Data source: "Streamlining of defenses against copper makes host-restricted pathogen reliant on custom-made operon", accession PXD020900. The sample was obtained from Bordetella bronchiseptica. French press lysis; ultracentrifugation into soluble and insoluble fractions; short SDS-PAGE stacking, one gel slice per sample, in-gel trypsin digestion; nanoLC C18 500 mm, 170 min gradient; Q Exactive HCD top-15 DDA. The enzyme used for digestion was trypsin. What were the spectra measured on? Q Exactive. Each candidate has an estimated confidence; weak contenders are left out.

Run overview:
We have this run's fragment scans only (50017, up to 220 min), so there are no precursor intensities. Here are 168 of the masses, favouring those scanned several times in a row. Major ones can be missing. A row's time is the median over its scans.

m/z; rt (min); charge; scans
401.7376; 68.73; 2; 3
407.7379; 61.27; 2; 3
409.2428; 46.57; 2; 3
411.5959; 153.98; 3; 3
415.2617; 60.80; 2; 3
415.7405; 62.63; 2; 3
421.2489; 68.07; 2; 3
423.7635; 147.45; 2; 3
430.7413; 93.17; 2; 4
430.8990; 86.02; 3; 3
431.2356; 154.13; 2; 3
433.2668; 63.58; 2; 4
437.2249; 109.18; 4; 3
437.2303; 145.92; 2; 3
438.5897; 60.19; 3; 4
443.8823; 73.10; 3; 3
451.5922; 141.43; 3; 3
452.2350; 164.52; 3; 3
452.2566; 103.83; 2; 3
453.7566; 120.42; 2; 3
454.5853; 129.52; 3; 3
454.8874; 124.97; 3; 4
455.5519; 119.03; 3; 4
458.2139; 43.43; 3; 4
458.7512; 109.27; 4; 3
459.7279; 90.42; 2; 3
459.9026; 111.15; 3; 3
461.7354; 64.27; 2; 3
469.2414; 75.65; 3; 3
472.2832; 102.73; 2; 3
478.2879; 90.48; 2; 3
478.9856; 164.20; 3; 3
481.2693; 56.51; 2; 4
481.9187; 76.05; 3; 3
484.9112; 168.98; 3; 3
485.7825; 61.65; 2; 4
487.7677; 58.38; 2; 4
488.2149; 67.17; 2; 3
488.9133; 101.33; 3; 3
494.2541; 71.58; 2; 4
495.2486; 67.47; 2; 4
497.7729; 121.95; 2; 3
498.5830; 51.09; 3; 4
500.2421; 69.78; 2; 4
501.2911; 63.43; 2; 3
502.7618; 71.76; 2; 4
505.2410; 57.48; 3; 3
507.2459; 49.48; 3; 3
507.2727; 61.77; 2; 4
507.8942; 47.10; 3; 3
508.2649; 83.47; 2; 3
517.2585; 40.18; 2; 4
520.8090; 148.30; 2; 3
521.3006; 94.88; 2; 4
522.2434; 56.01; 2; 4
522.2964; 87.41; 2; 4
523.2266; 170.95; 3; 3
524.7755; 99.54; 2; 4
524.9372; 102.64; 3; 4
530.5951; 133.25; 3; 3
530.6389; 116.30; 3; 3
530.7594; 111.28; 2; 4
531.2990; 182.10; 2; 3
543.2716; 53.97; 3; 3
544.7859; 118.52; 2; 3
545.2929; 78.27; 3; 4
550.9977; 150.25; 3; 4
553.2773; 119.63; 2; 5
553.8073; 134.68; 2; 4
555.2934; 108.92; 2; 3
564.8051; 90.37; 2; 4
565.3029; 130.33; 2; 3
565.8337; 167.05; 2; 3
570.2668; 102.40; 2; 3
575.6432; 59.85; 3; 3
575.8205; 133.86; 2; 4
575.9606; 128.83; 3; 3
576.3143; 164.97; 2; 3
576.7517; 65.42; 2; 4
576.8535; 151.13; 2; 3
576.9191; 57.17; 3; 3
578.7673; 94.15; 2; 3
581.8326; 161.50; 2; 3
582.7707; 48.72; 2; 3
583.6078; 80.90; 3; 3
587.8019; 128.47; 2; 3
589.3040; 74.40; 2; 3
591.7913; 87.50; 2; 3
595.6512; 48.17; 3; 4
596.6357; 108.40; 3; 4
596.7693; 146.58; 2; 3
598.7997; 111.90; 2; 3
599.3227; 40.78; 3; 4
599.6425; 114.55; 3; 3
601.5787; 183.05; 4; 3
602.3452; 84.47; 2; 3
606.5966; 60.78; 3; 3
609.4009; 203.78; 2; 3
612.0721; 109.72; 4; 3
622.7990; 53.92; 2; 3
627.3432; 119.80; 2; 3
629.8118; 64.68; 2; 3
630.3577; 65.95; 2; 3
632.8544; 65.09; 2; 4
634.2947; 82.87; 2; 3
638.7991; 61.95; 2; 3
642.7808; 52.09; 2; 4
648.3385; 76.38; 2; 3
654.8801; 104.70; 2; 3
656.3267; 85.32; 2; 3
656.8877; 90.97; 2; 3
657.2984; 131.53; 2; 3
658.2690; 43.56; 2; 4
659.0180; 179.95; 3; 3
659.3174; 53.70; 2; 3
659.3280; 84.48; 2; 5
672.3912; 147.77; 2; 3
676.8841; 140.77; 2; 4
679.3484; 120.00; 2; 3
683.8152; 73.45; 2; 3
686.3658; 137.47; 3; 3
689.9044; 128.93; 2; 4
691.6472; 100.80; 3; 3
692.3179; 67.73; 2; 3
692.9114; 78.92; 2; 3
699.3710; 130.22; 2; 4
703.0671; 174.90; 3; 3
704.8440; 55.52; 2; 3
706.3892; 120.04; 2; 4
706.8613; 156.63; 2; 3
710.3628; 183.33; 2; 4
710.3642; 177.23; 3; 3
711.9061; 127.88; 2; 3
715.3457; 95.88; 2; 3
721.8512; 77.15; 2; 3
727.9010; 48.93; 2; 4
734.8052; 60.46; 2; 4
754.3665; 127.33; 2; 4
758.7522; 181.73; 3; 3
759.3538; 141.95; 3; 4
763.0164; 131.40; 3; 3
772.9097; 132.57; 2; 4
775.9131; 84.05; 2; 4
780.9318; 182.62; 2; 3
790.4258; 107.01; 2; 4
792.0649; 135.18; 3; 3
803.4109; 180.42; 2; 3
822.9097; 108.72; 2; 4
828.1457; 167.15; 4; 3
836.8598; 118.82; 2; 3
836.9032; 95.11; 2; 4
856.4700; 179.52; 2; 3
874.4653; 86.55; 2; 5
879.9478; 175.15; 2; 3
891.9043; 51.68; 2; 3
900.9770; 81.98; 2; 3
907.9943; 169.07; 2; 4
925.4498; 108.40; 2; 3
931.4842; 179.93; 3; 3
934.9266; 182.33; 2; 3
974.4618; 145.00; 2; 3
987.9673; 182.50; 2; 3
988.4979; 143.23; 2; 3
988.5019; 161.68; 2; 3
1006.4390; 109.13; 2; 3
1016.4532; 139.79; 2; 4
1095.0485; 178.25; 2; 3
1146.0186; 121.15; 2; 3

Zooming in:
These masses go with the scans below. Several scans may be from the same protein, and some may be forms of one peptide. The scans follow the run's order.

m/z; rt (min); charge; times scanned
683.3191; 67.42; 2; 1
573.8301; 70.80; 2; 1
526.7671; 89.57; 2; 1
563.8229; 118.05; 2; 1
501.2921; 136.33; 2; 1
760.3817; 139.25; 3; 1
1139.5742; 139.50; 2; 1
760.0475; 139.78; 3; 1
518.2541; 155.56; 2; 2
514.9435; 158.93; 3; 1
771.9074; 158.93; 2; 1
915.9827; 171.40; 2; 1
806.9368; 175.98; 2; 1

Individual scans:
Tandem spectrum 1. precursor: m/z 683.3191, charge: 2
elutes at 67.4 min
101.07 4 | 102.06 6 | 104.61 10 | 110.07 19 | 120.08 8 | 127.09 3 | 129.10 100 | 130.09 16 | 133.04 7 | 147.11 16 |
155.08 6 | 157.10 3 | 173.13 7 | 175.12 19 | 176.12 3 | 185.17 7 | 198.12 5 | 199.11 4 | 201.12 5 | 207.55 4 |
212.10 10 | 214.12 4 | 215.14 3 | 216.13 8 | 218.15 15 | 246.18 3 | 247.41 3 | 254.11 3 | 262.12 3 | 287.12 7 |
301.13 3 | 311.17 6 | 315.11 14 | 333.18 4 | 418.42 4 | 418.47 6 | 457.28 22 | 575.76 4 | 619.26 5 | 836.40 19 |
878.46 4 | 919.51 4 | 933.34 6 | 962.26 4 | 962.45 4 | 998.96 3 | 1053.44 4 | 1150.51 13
Top candidate: SKPGC(+57.02)PFC(+57.02)VDAK (99%)
From: Glutaredoxin domain protein (L490_2831, A0ABR4RCJ5)
Interpreted peaks:
m/z 120.08: immonium F
m/z 129.10: y1-H2O
m/z 130.09: y1-NH3
m/z 133.04: immonium C(cam)
m/z 147.11: y1
m/z 198.12: b2-H2O
m/z 199.11: b2-NH3
m/z 201.12: y2-NH3
m/z 216.13: b2
m/z 218.15: y2
m/z 315.11: int. PGC(+57.02)
m/z 333.18: y3
m/z 575.76: y10^2
m/z 619.26: int. PFC(+57.02)VD
m/z 836.40: y7
m/z 1053.44: y9
m/z 1150.51: y10

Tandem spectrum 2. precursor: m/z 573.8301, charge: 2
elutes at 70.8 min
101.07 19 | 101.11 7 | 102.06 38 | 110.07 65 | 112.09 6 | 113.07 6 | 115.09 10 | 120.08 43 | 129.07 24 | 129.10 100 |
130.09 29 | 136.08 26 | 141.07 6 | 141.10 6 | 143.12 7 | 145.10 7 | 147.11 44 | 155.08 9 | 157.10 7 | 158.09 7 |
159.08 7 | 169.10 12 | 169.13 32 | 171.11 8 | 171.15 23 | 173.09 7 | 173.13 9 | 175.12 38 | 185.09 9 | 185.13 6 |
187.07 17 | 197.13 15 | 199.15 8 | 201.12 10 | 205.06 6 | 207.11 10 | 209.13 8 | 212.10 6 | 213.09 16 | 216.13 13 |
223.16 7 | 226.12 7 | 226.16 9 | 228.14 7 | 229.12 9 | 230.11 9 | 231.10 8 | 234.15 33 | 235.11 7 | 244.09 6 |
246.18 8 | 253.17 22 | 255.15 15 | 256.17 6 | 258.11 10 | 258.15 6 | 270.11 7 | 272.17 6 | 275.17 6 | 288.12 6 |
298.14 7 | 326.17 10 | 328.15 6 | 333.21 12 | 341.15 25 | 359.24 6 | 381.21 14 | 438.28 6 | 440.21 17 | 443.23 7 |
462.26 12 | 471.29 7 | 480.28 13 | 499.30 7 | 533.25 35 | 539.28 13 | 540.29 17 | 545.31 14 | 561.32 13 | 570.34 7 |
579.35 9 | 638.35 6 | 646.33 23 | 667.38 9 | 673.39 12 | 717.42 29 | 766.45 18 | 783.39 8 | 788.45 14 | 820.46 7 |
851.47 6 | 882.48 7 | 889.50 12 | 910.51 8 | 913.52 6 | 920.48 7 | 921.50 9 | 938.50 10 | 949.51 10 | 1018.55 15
Top candidate: KPDQVVVFSK (99%)
From: Glutaredoxin domain protein (L490_2831, A0ABR4RCJ5)
Interpreted peaks:
m/z 101.07: immonium Q
m/z 101.11: a1
m/z 120.08: immonium F
m/z 129.10: y1-H2O
m/z 130.09: y1-NH3
m/z 147.11: y1
m/z 209.13: b2-NH3
m/z 216.13: y2-H2O
m/z 226.16: b2
m/z 234.15: y2
m/z 341.15: int. PDQ
m/z 381.21: y3
m/z 440.21: int. PDQV
m/z 480.28: y4
m/z 539.28: int. PDQVV
m/z 579.35: y5
m/z 638.35: int. PDQVVV
m/z 667.38: b6
m/z 766.45: b7
m/z 913.52: b8
m/z 921.50: y8
m/z 1018.55: y9

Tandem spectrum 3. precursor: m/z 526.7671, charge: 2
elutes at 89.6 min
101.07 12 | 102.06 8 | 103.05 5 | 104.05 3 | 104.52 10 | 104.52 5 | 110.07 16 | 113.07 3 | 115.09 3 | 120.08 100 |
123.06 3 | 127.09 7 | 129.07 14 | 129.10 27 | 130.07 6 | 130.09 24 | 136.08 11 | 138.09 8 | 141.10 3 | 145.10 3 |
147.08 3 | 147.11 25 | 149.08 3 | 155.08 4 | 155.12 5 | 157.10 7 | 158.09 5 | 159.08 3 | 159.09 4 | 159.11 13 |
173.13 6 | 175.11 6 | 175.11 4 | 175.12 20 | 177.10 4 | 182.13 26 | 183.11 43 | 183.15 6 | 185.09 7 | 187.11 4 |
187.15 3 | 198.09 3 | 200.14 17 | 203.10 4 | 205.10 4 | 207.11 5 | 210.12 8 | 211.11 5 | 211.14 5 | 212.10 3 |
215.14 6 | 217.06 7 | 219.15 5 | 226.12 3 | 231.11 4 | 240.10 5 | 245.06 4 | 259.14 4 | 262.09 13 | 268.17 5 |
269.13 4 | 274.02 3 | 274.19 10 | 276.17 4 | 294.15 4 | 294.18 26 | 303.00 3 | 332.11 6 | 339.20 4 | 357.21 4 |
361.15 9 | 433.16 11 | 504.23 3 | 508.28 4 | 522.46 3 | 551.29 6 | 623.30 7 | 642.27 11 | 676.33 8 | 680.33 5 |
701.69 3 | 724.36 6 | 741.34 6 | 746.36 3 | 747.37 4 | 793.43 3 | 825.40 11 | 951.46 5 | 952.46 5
Top candidate: QVTTDDVFK (99%)
From: Glutaredoxin domain protein (L490_2831, A0ABR4RCJ5)
Interpreted peaks:
m/z 101.07: a1
m/z 120.08: immonium F
m/z 129.10: y1-H2O
m/z 130.09: y1-NH3
m/z 147.11: y1
m/z 200.14: a2
m/z 210.12: b2-H2O
m/z 211.11: b2-NH3
m/z 276.17: y2-H2O
m/z 294.18: y2
m/z 332.11: int. TDD
m/z 433.16: int. TTDD
m/z 508.28: y4
m/z 623.30: y5
m/z 642.27: b6-H2O
m/z 724.36: y6
m/z 741.34: b7-H2O
m/z 825.40: y7

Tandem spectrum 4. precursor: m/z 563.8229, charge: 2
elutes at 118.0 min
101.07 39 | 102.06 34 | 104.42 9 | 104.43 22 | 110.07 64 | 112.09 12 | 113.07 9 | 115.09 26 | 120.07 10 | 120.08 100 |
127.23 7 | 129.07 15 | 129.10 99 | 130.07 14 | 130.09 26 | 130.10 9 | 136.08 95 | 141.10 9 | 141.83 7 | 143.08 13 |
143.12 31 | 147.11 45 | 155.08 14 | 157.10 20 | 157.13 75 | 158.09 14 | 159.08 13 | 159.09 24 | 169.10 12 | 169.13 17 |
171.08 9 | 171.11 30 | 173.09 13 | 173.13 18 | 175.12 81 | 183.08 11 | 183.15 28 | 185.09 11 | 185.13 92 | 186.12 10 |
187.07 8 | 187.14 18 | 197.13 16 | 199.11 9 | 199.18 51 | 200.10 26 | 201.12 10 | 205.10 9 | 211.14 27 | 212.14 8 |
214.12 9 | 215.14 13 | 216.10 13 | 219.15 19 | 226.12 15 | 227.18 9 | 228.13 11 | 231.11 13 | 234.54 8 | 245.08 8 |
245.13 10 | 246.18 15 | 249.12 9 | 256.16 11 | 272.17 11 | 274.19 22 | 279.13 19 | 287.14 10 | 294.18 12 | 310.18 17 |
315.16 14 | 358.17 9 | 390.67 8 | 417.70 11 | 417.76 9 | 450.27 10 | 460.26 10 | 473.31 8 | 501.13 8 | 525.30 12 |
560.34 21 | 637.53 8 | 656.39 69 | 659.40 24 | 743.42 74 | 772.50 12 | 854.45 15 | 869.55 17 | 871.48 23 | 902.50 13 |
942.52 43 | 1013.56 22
Top candidate: IAAQSPVWVR (99%)
From: Probable chorismate pyruvate-lyase (ubiC, Q7WJH0)
Interpreted peaks:
m/z 101.07: immonium Q
m/z 112.09: immonium R-NH3
m/z 157.13: a2
m/z 158.09: y1-NH3
m/z 159.09: immonium W
m/z 175.12: y1
m/z 185.13: b2
m/z 256.16: b3
m/z 274.19: y2
m/z 287.14: int. AQS
m/z 358.17: int. AAQS
m/z 460.26: y3
m/z 656.39: y5
m/z 743.42: y6
m/z 854.45: y7-NH3
m/z 871.48: y7
m/z 942.52: y8
m/z 1013.56: y9

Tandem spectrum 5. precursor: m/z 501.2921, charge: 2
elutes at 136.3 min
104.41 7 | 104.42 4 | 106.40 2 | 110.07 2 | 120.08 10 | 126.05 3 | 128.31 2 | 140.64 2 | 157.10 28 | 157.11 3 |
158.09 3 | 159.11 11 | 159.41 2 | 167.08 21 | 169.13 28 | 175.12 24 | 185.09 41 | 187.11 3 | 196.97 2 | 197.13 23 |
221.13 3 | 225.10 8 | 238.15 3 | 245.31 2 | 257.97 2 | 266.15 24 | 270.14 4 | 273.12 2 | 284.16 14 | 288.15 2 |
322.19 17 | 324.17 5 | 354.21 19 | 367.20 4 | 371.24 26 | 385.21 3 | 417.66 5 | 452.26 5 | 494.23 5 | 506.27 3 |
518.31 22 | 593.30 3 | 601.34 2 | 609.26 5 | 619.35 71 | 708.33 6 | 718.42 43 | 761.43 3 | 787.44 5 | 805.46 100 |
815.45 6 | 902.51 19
Top candidate: VPSVTFPVR (99%)
From: Glutaredoxin domain protein (L490_2831, A0ABR4RCJ5)
Interpreted peaks:
m/z 120.08: immonium F
m/z 157.10: int. PS-CO
m/z 157.11: y1-H2O
m/z 158.09: y1-NH3
m/z 159.11: int. SV-CO
m/z 167.08: int. PS-H2O
m/z 169.13: a2
m/z 175.12: y1
m/z 185.09: int. PS
m/z 187.11: int. SV
m/z 197.13: b2
m/z 266.15: b3-H2O
m/z 270.14: int. SVT-H2O
m/z 284.16: b3
m/z 288.15: int. SVT
m/z 354.21: y3-NH3
m/z 371.24: y3
m/z 385.21: int. PSVT
m/z 518.31: y4
m/z 601.34: y5-H2O
m/z 619.35: y5
m/z 718.42: y6
m/z 787.44: y7-H2O
m/z 805.46: y7
m/z 902.51: y8

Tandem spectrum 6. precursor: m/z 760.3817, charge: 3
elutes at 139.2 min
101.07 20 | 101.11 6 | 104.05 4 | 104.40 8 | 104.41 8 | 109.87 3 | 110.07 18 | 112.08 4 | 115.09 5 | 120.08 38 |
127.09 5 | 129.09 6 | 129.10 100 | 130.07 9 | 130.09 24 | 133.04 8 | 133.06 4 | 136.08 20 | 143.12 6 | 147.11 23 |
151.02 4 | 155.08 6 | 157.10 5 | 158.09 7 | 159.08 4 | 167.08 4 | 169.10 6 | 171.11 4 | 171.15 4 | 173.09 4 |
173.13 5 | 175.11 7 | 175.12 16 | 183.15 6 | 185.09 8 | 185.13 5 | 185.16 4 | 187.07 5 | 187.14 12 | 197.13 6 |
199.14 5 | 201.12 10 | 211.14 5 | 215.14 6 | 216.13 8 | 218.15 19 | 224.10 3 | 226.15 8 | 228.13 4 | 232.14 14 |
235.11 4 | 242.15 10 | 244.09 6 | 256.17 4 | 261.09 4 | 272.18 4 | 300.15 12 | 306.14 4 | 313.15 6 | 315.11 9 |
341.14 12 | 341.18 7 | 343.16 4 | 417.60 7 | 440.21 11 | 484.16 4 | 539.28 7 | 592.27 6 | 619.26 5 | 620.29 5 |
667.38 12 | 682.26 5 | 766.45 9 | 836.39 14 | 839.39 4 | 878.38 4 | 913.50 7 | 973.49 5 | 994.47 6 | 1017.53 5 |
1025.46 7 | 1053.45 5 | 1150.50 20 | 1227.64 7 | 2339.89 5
Top candidate: KPDQVVVFSKPGC(+57.02)PFC(+57.02)VDAK with an M+1 precursor (99%)
From: Glutaredoxin domain protein (L490_2831, A0ABR4RCJ5)
Interpreted peaks:
m/z 101.07: immonium Q
m/z 101.11: a1
m/z 120.08: immonium F
m/z 129.10: y1-H2O
m/z 130.09: y1-NH3
m/z 133.04: immonium C(cam)
m/z 147.11: y1
m/z 201.12: y2-NH3
m/z 218.15: y2
m/z 226.15: b2
m/z 315.11: int. PGC(+57.02)
m/z 341.14: int. PDQ
m/z 341.18: b3
m/z 343.16: int. DQV
m/z 440.21: int. PDQV
m/z 539.28: int. PDQVV
m/z 592.27: y5
m/z 667.38: b6
m/z 766.45: b7
m/z 836.39: y7
m/z 913.50: b8
m/z 973.49: b17^2
m/z 1053.45: y9
m/z 1150.50: y10

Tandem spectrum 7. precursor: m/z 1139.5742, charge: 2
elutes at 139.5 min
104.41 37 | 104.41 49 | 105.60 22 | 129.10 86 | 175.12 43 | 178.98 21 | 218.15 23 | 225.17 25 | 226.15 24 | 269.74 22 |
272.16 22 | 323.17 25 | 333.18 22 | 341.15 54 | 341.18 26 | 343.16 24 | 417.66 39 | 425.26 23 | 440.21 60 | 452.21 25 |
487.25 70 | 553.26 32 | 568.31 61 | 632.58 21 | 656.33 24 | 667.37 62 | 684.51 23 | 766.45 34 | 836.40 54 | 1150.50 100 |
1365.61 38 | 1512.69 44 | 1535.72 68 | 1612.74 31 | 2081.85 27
Compared with scan 1, this peptide measures about 912.51 Da heavier. Shared peaks include that scan's y2, y3, y7 and y10.
Top candidate: KPDQVVVFSKPGC(+57.02)PFC(+57.02)VDAK (99%)
From: Glutaredoxin domain protein (L490_2831, A0ABR4RCJ5)
Interpreted peaks:
m/z 129.10: y1-H2O
m/z 218.15: y2
m/z 226.15: b2
m/z 323.17: b3-H2O
m/z 333.18: y3
m/z 341.15: int. PDQ
m/z 341.18: b3
m/z 343.16: int. DQV
m/z 440.21: int. PDQV
m/z 452.21: b4-NH3
m/z 568.31: b5
m/z 667.37: b6
m/z 766.45: b7
m/z 836.40: y7
m/z 1150.50: y10
m/z 1365.61: y12
m/z 1512.69: y13

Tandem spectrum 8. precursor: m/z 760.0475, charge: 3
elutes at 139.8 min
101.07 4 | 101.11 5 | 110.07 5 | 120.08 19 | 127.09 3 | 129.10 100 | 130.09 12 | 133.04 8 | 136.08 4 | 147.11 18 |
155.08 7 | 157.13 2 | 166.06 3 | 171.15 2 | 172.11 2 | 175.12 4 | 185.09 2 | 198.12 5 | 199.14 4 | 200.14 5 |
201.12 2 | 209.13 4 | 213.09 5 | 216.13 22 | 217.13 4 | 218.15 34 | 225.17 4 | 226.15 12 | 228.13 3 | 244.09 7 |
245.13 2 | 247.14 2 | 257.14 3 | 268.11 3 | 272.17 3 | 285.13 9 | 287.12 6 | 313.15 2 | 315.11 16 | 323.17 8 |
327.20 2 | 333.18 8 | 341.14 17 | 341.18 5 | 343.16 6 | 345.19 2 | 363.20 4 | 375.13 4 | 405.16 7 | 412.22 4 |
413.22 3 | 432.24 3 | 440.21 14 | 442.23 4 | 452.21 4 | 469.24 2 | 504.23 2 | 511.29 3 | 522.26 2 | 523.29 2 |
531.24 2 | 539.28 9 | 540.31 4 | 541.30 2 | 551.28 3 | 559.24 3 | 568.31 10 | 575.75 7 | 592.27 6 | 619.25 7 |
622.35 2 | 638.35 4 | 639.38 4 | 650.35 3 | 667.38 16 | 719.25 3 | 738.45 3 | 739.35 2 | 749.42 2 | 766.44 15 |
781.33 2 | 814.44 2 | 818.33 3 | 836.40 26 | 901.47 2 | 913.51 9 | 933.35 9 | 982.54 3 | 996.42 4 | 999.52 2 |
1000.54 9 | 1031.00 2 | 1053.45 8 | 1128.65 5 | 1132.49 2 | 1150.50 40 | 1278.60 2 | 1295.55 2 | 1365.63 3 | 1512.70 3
The same neutral mass as scan 7, in a different charge state and at about the same time. Shared peaks include scan 7's b6, b7, y2, y3, y7, y10, y12 and y13.
Top candidate: KPDQVVVFSKPGC(+57.02)PFC(+57.02)VDAK (99%)
From: Glutaredoxin domain protein (L490_2831, A0ABR4RCJ5)
Interpreted peaks:
m/z 101.07: immonium Q
m/z 101.11: a1
m/z 120.08: immonium F
m/z 127.09: int. PG-CO
m/z 129.10: y1-H2O
m/z 130.09: y1-NH3
m/z 133.04: immonium C(cam)
m/z 147.11: y1
m/z 155.08: int. PG
m/z 171.15: int. VV-CO
m/z 185.09: int. PD-CO
m/z 198.12: int. SK-H2O
m/z 199.14: int. VV
m/z 200.14: y2-H2O
m/z 201.12: y2-NH3
m/z 209.13: b2-NH3
m/z 213.09: int. PD
m/z 216.13: int. SK
m/z 217.13: int. PF-CO
m/z 218.15: y2
m/z 226.15: b2
m/z 228.13: int. QV
m/z 244.09: int. DQ
m/z 245.13: int. PF
m/z 247.14: int. VF
m/z 315.11: int. PGC(+57.02)
m/z 323.17: b3-H2O
m/z 327.20: int. QVV
m/z 333.18: y3
m/z 341.14: int. PDQ
m/z 341.18: b3
m/z 343.16: int. DQV
m/z 345.19: int. FSK-H2O
m/z 363.20: int. FSK
m/z 375.13: int. C(+57.02)VD
m/z 405.16: int. C(+57.02)PF
m/z 432.24: y4
m/z 440.21: int. PDQV
m/z 442.23: int. DQVV
m/z 452.21: b4-NH3
m/z 469.24: b4
m/z 504.23: int. PFC(+57.02)V
m/z 539.28: int. PDQVV
m/z 540.31: a5
m/z 551.28: b5-NH3
m/z 559.24: int. PGC(+57.02)PF
m/z 568.31: b5
m/z 575.75: y10^2
m/z 592.27: y5
m/z 619.25: int. PFC(+57.02)VD
m/z 638.35: int. PDQVVV
m/z 639.38: a6
m/z 650.35: b6-NH3
m/z 667.38: b6
m/z 738.45: a7
m/z 739.35: y6
m/z 749.42: b7-NH3
m/z 766.44: b7
m/z 836.40: y7
m/z 913.51: b8
m/z 982.54: b9-H2O
m/z 996.42: y8
m/z 1000.54: b9
m/z 1031.00: b18^2
m/z 1053.45: y9
m/z 1128.65: b10
m/z 1132.49: y10-H2O
m/z 1150.50: y10
m/z 1278.60: y11
m/z 1365.63: y12
m/z 1512.70: y13

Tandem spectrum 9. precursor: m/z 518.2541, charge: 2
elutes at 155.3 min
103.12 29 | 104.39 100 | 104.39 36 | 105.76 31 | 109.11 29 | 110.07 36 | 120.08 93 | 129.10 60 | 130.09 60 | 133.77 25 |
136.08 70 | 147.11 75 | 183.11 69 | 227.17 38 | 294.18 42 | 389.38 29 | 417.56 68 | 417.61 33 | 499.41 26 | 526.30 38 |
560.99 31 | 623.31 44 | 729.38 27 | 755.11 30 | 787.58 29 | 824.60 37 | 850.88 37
Relative to scan 3, this peptide measures about 17.03 Da lighter. Recurring here: scan 3's y1, y2 and y5.
Top candidate: (-17.03)-QVTTDDVFK (90%)
From: Glutaredoxin domain protein (L490_2831, A0ABR4RCJ5)
Interpreted peaks:
m/z 120.08: immonium F
m/z 129.10: y1-H2O
m/z 130.09: y1-NH3
m/z 147.11: y1
m/z 183.11: a2
m/z 294.18: y2
m/z 623.31: y5

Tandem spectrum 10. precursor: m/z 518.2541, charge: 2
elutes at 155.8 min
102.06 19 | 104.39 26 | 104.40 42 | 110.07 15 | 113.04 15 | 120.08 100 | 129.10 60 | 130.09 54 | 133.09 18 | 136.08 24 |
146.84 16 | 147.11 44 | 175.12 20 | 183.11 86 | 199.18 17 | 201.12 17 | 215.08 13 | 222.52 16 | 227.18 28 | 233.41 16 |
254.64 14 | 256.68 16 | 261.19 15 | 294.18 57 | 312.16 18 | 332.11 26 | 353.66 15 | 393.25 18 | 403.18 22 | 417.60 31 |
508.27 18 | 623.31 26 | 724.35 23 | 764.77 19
The same precursor as scan 9. Shared peaks include that scan's y1, y2 and y5.
Top candidate: (-17.03)-QVTTDDVFK (99%)
From: Glutaredoxin domain protein (L490_2831, A0ABR4RCJ5)
Interpreted peaks:
m/z 120.08: immonium F
m/z 129.10: y1-H2O
m/z 130.09: y1-NH3
m/z 147.11: y1
m/z 183.11: a2
m/z 201.12: int. VT
m/z 254.64: y4^2
m/z 294.18: y2
m/z 312.16: b3
m/z 332.11: int. TDD
m/z 393.25: y3
m/z 508.27: y4
m/z 623.31: y5
m/z 724.35: y6

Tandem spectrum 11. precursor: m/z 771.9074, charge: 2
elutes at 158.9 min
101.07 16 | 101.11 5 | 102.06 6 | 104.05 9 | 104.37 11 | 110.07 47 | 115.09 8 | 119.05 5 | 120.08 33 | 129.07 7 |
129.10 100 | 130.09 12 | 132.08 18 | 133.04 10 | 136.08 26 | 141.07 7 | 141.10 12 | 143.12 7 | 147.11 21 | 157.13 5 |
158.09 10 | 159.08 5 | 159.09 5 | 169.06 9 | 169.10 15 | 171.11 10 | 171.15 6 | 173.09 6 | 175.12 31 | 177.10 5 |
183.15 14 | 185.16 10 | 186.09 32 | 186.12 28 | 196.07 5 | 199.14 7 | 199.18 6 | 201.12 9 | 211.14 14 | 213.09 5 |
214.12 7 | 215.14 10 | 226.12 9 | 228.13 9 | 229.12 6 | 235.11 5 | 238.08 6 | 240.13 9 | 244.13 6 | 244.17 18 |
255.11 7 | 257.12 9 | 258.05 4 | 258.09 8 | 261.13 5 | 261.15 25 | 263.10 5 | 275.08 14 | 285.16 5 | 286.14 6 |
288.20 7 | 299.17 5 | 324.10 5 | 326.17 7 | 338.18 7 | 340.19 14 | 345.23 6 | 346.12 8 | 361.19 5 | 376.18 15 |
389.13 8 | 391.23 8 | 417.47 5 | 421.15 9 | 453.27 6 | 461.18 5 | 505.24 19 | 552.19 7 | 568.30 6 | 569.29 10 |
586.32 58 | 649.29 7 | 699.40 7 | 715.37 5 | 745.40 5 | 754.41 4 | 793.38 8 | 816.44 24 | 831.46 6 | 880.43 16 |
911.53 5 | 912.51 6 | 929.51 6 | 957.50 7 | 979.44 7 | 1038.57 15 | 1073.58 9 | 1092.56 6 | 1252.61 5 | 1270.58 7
Top candidate: GKGFDPIEIPLDNK (90%)
From: Glutaredoxin domain protein (L490_2831, A0ABR4RCJ5)
Interpreted peaks:
m/z 101.11: immonium K
m/z 102.06: immonium E
m/z 120.08: immonium F
m/z 129.10: y1-H2O
m/z 130.09: y1-NH3
m/z 147.11: y1
m/z 169.10: b2-NH3
m/z 186.12: b2
m/z 226.12: b3-NH3
m/z 244.13: y2-NH3
m/z 261.15: y2
m/z 326.17: int. DPI
m/z 340.19: int. PIE
m/z 376.18: y3
m/z 453.27: int. PIEI
m/z 505.24: b5
m/z 568.30: y5-H2O
m/z 569.29: y5-NH3
m/z 586.32: y5
m/z 699.40: y6
m/z 957.50: b9
m/z 1038.57: y9

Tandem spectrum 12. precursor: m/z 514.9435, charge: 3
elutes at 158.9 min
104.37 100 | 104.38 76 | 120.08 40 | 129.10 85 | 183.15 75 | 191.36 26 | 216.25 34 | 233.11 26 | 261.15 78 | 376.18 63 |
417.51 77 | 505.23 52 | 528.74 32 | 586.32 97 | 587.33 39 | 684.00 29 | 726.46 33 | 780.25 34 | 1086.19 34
The same neutral mass as scan 11, at another charge and at about the same time. Shared peaks include that scan's b5, y2, y3 and y5.
Top candidate: GKGFDPIEIPLDNK (90%)
From: Glutaredoxin domain protein (L490_2831, A0ABR4RCJ5)
Interpreted peaks:
m/z 120.08: immonium F
m/z 129.10: y1-H2O
m/z 261.15: y2
m/z 376.18: y3
m/z 505.23: b5
m/z 586.32: y5

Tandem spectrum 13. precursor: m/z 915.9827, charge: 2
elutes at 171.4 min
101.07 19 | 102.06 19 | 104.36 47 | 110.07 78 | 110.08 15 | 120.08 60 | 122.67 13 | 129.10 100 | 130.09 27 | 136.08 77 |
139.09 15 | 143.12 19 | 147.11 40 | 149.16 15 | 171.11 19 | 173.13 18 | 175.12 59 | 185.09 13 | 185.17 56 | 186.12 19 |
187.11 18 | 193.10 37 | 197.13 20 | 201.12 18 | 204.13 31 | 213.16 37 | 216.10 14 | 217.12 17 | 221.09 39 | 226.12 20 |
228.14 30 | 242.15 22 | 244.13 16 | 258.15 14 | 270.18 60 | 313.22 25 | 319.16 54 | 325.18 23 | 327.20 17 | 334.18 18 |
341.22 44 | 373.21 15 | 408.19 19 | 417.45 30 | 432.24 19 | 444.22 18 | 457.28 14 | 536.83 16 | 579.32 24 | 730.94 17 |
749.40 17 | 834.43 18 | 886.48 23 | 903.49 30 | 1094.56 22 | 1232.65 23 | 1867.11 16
Top candidate: VIGAVSGGDTAPQVFIN(+0.98)GK (99%)
From: Glutaredoxin domain protein (L490_2831, A0ABR4RCJ5)
Interpreted peaks:
m/z 101.07: immonium Q
m/z 120.08: immonium F
m/z 129.10: y1-H2O
m/z 130.09: y1-NH3
m/z 147.11: y1
m/z 185.17: a2
m/z 186.12: y2-H2O
m/z 187.11: y2-NH3
m/z 204.13: y2
m/z 213.16: b2
m/z 226.12: int. VSG-H2O
m/z 228.14: int. GAV
m/z 242.15: int. IGA
m/z 244.13: int. VSG
m/z 258.15: int. AVS
m/z 270.18: b3
m/z 313.22: a4
m/z 319.16: y3
m/z 341.22: b4
m/z 432.24: y4
m/z 579.32: y5
m/z 886.48: y8-NH3
m/z 903.49: y8

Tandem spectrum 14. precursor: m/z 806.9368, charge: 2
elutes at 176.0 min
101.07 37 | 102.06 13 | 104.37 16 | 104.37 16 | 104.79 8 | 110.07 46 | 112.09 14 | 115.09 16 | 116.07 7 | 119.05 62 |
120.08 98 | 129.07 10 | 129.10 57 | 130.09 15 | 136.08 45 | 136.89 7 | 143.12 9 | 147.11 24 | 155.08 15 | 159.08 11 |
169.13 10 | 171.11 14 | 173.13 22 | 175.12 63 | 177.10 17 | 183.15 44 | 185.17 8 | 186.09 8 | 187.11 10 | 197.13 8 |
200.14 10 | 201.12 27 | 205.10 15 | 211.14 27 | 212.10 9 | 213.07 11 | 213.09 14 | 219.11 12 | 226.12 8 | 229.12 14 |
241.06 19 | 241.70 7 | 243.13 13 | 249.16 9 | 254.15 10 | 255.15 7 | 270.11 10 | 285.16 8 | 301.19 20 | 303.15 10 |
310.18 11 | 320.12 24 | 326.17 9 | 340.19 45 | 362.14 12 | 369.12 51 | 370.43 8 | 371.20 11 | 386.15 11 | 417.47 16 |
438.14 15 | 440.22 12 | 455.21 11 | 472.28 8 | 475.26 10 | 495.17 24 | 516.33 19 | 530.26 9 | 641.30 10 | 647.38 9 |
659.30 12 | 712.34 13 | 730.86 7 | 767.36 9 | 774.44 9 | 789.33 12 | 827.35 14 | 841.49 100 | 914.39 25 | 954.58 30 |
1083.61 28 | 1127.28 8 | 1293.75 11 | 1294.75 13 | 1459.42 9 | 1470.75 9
Top candidate: GFDPIEIPLDNKVR (99%)
From: Glutaredoxin domain protein (L490_2831, A0ABR4RCJ5)
Interpreted peaks:
m/z 102.06: immonium E
m/z 112.09: immonium R-NH3
m/z 120.08: immonium F
m/z 175.12: y1
m/z 177.10: a2
m/z 205.10: b2
m/z 320.12: b3
m/z 326.17: int. DPI
m/z 340.19: int. PIE
m/z 455.21: int. DPIE
m/z 516.33: y4
m/z 530.26: b5
m/z 641.30: b6-H2O
m/z 647.38: y11^2
m/z 659.30: b6
m/z 841.49: y7
m/z 954.58: y8
m/z 1083.61: y9
m/z 1293.75: y11
m/z 1294.75: y11 iso1

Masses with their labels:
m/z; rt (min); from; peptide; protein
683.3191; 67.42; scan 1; SKPGC(+57.02)PFC(+57.02)VDAK; Glutaredoxin domain protein (A0ABR4RCJ5)
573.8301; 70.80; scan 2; KPDQVVVFSK; Glutaredoxin domain protein (A0ABR4RCJ5)
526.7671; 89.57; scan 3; QVTTDDVFK; Glutaredoxin domain protein (A0ABR4RCJ5)
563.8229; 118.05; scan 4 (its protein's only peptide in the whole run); IAAQSPVWVR; ubiC (rests on one peptide)
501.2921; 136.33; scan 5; VPSVTFPVR; Glutaredoxin domain protein (A0ABR4RCJ5)
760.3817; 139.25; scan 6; KPDQVVVFSKPGC(+57.02)PFC(+57.02)VDAK with an M+1 precursor; Glutaredoxin domain protein (A0ABR4RCJ5)
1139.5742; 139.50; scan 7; KPDQVVVFSKPGC(+57.02)PFC(+57.02)VDAK; Glutaredoxin domain protein (A0ABR4RCJ5)
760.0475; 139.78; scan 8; KPDQVVVFSKPGC(+57.02)PFC(+57.02)VDAK; Glutaredoxin domain protein (A0ABR4RCJ5)
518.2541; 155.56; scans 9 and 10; (-17.03)-QVTTDDVFK; Glutaredoxin domain protein (A0ABR4RCJ5)
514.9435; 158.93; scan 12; GKGFDPIEIPLDNK; Glutaredoxin domain protein (A0ABR4RCJ5)
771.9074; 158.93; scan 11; GKGFDPIEIPLDNK; Glutaredoxin domain protein (A0ABR4RCJ5)
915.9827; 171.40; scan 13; VIGAVSGGDTAPQVFIN(+0.98)GK; Glutaredoxin domain protein (A0ABR4RCJ5)
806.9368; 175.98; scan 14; GFDPIEIPLDNKVR; Glutaredoxin domain protein (A0ABR4RCJ5)

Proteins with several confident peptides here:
- Scans 1, 2, 3, 5, 6, 7, 8, 9, 10, 11, 12, 13 and 14: 8 peptides of Glutaredoxin domain protein (L490_2831, A0ABR4RCJ5). These scans cover residues 10-18, 25-33, 169-188, 193-208 and 211-229 of its 242 residues.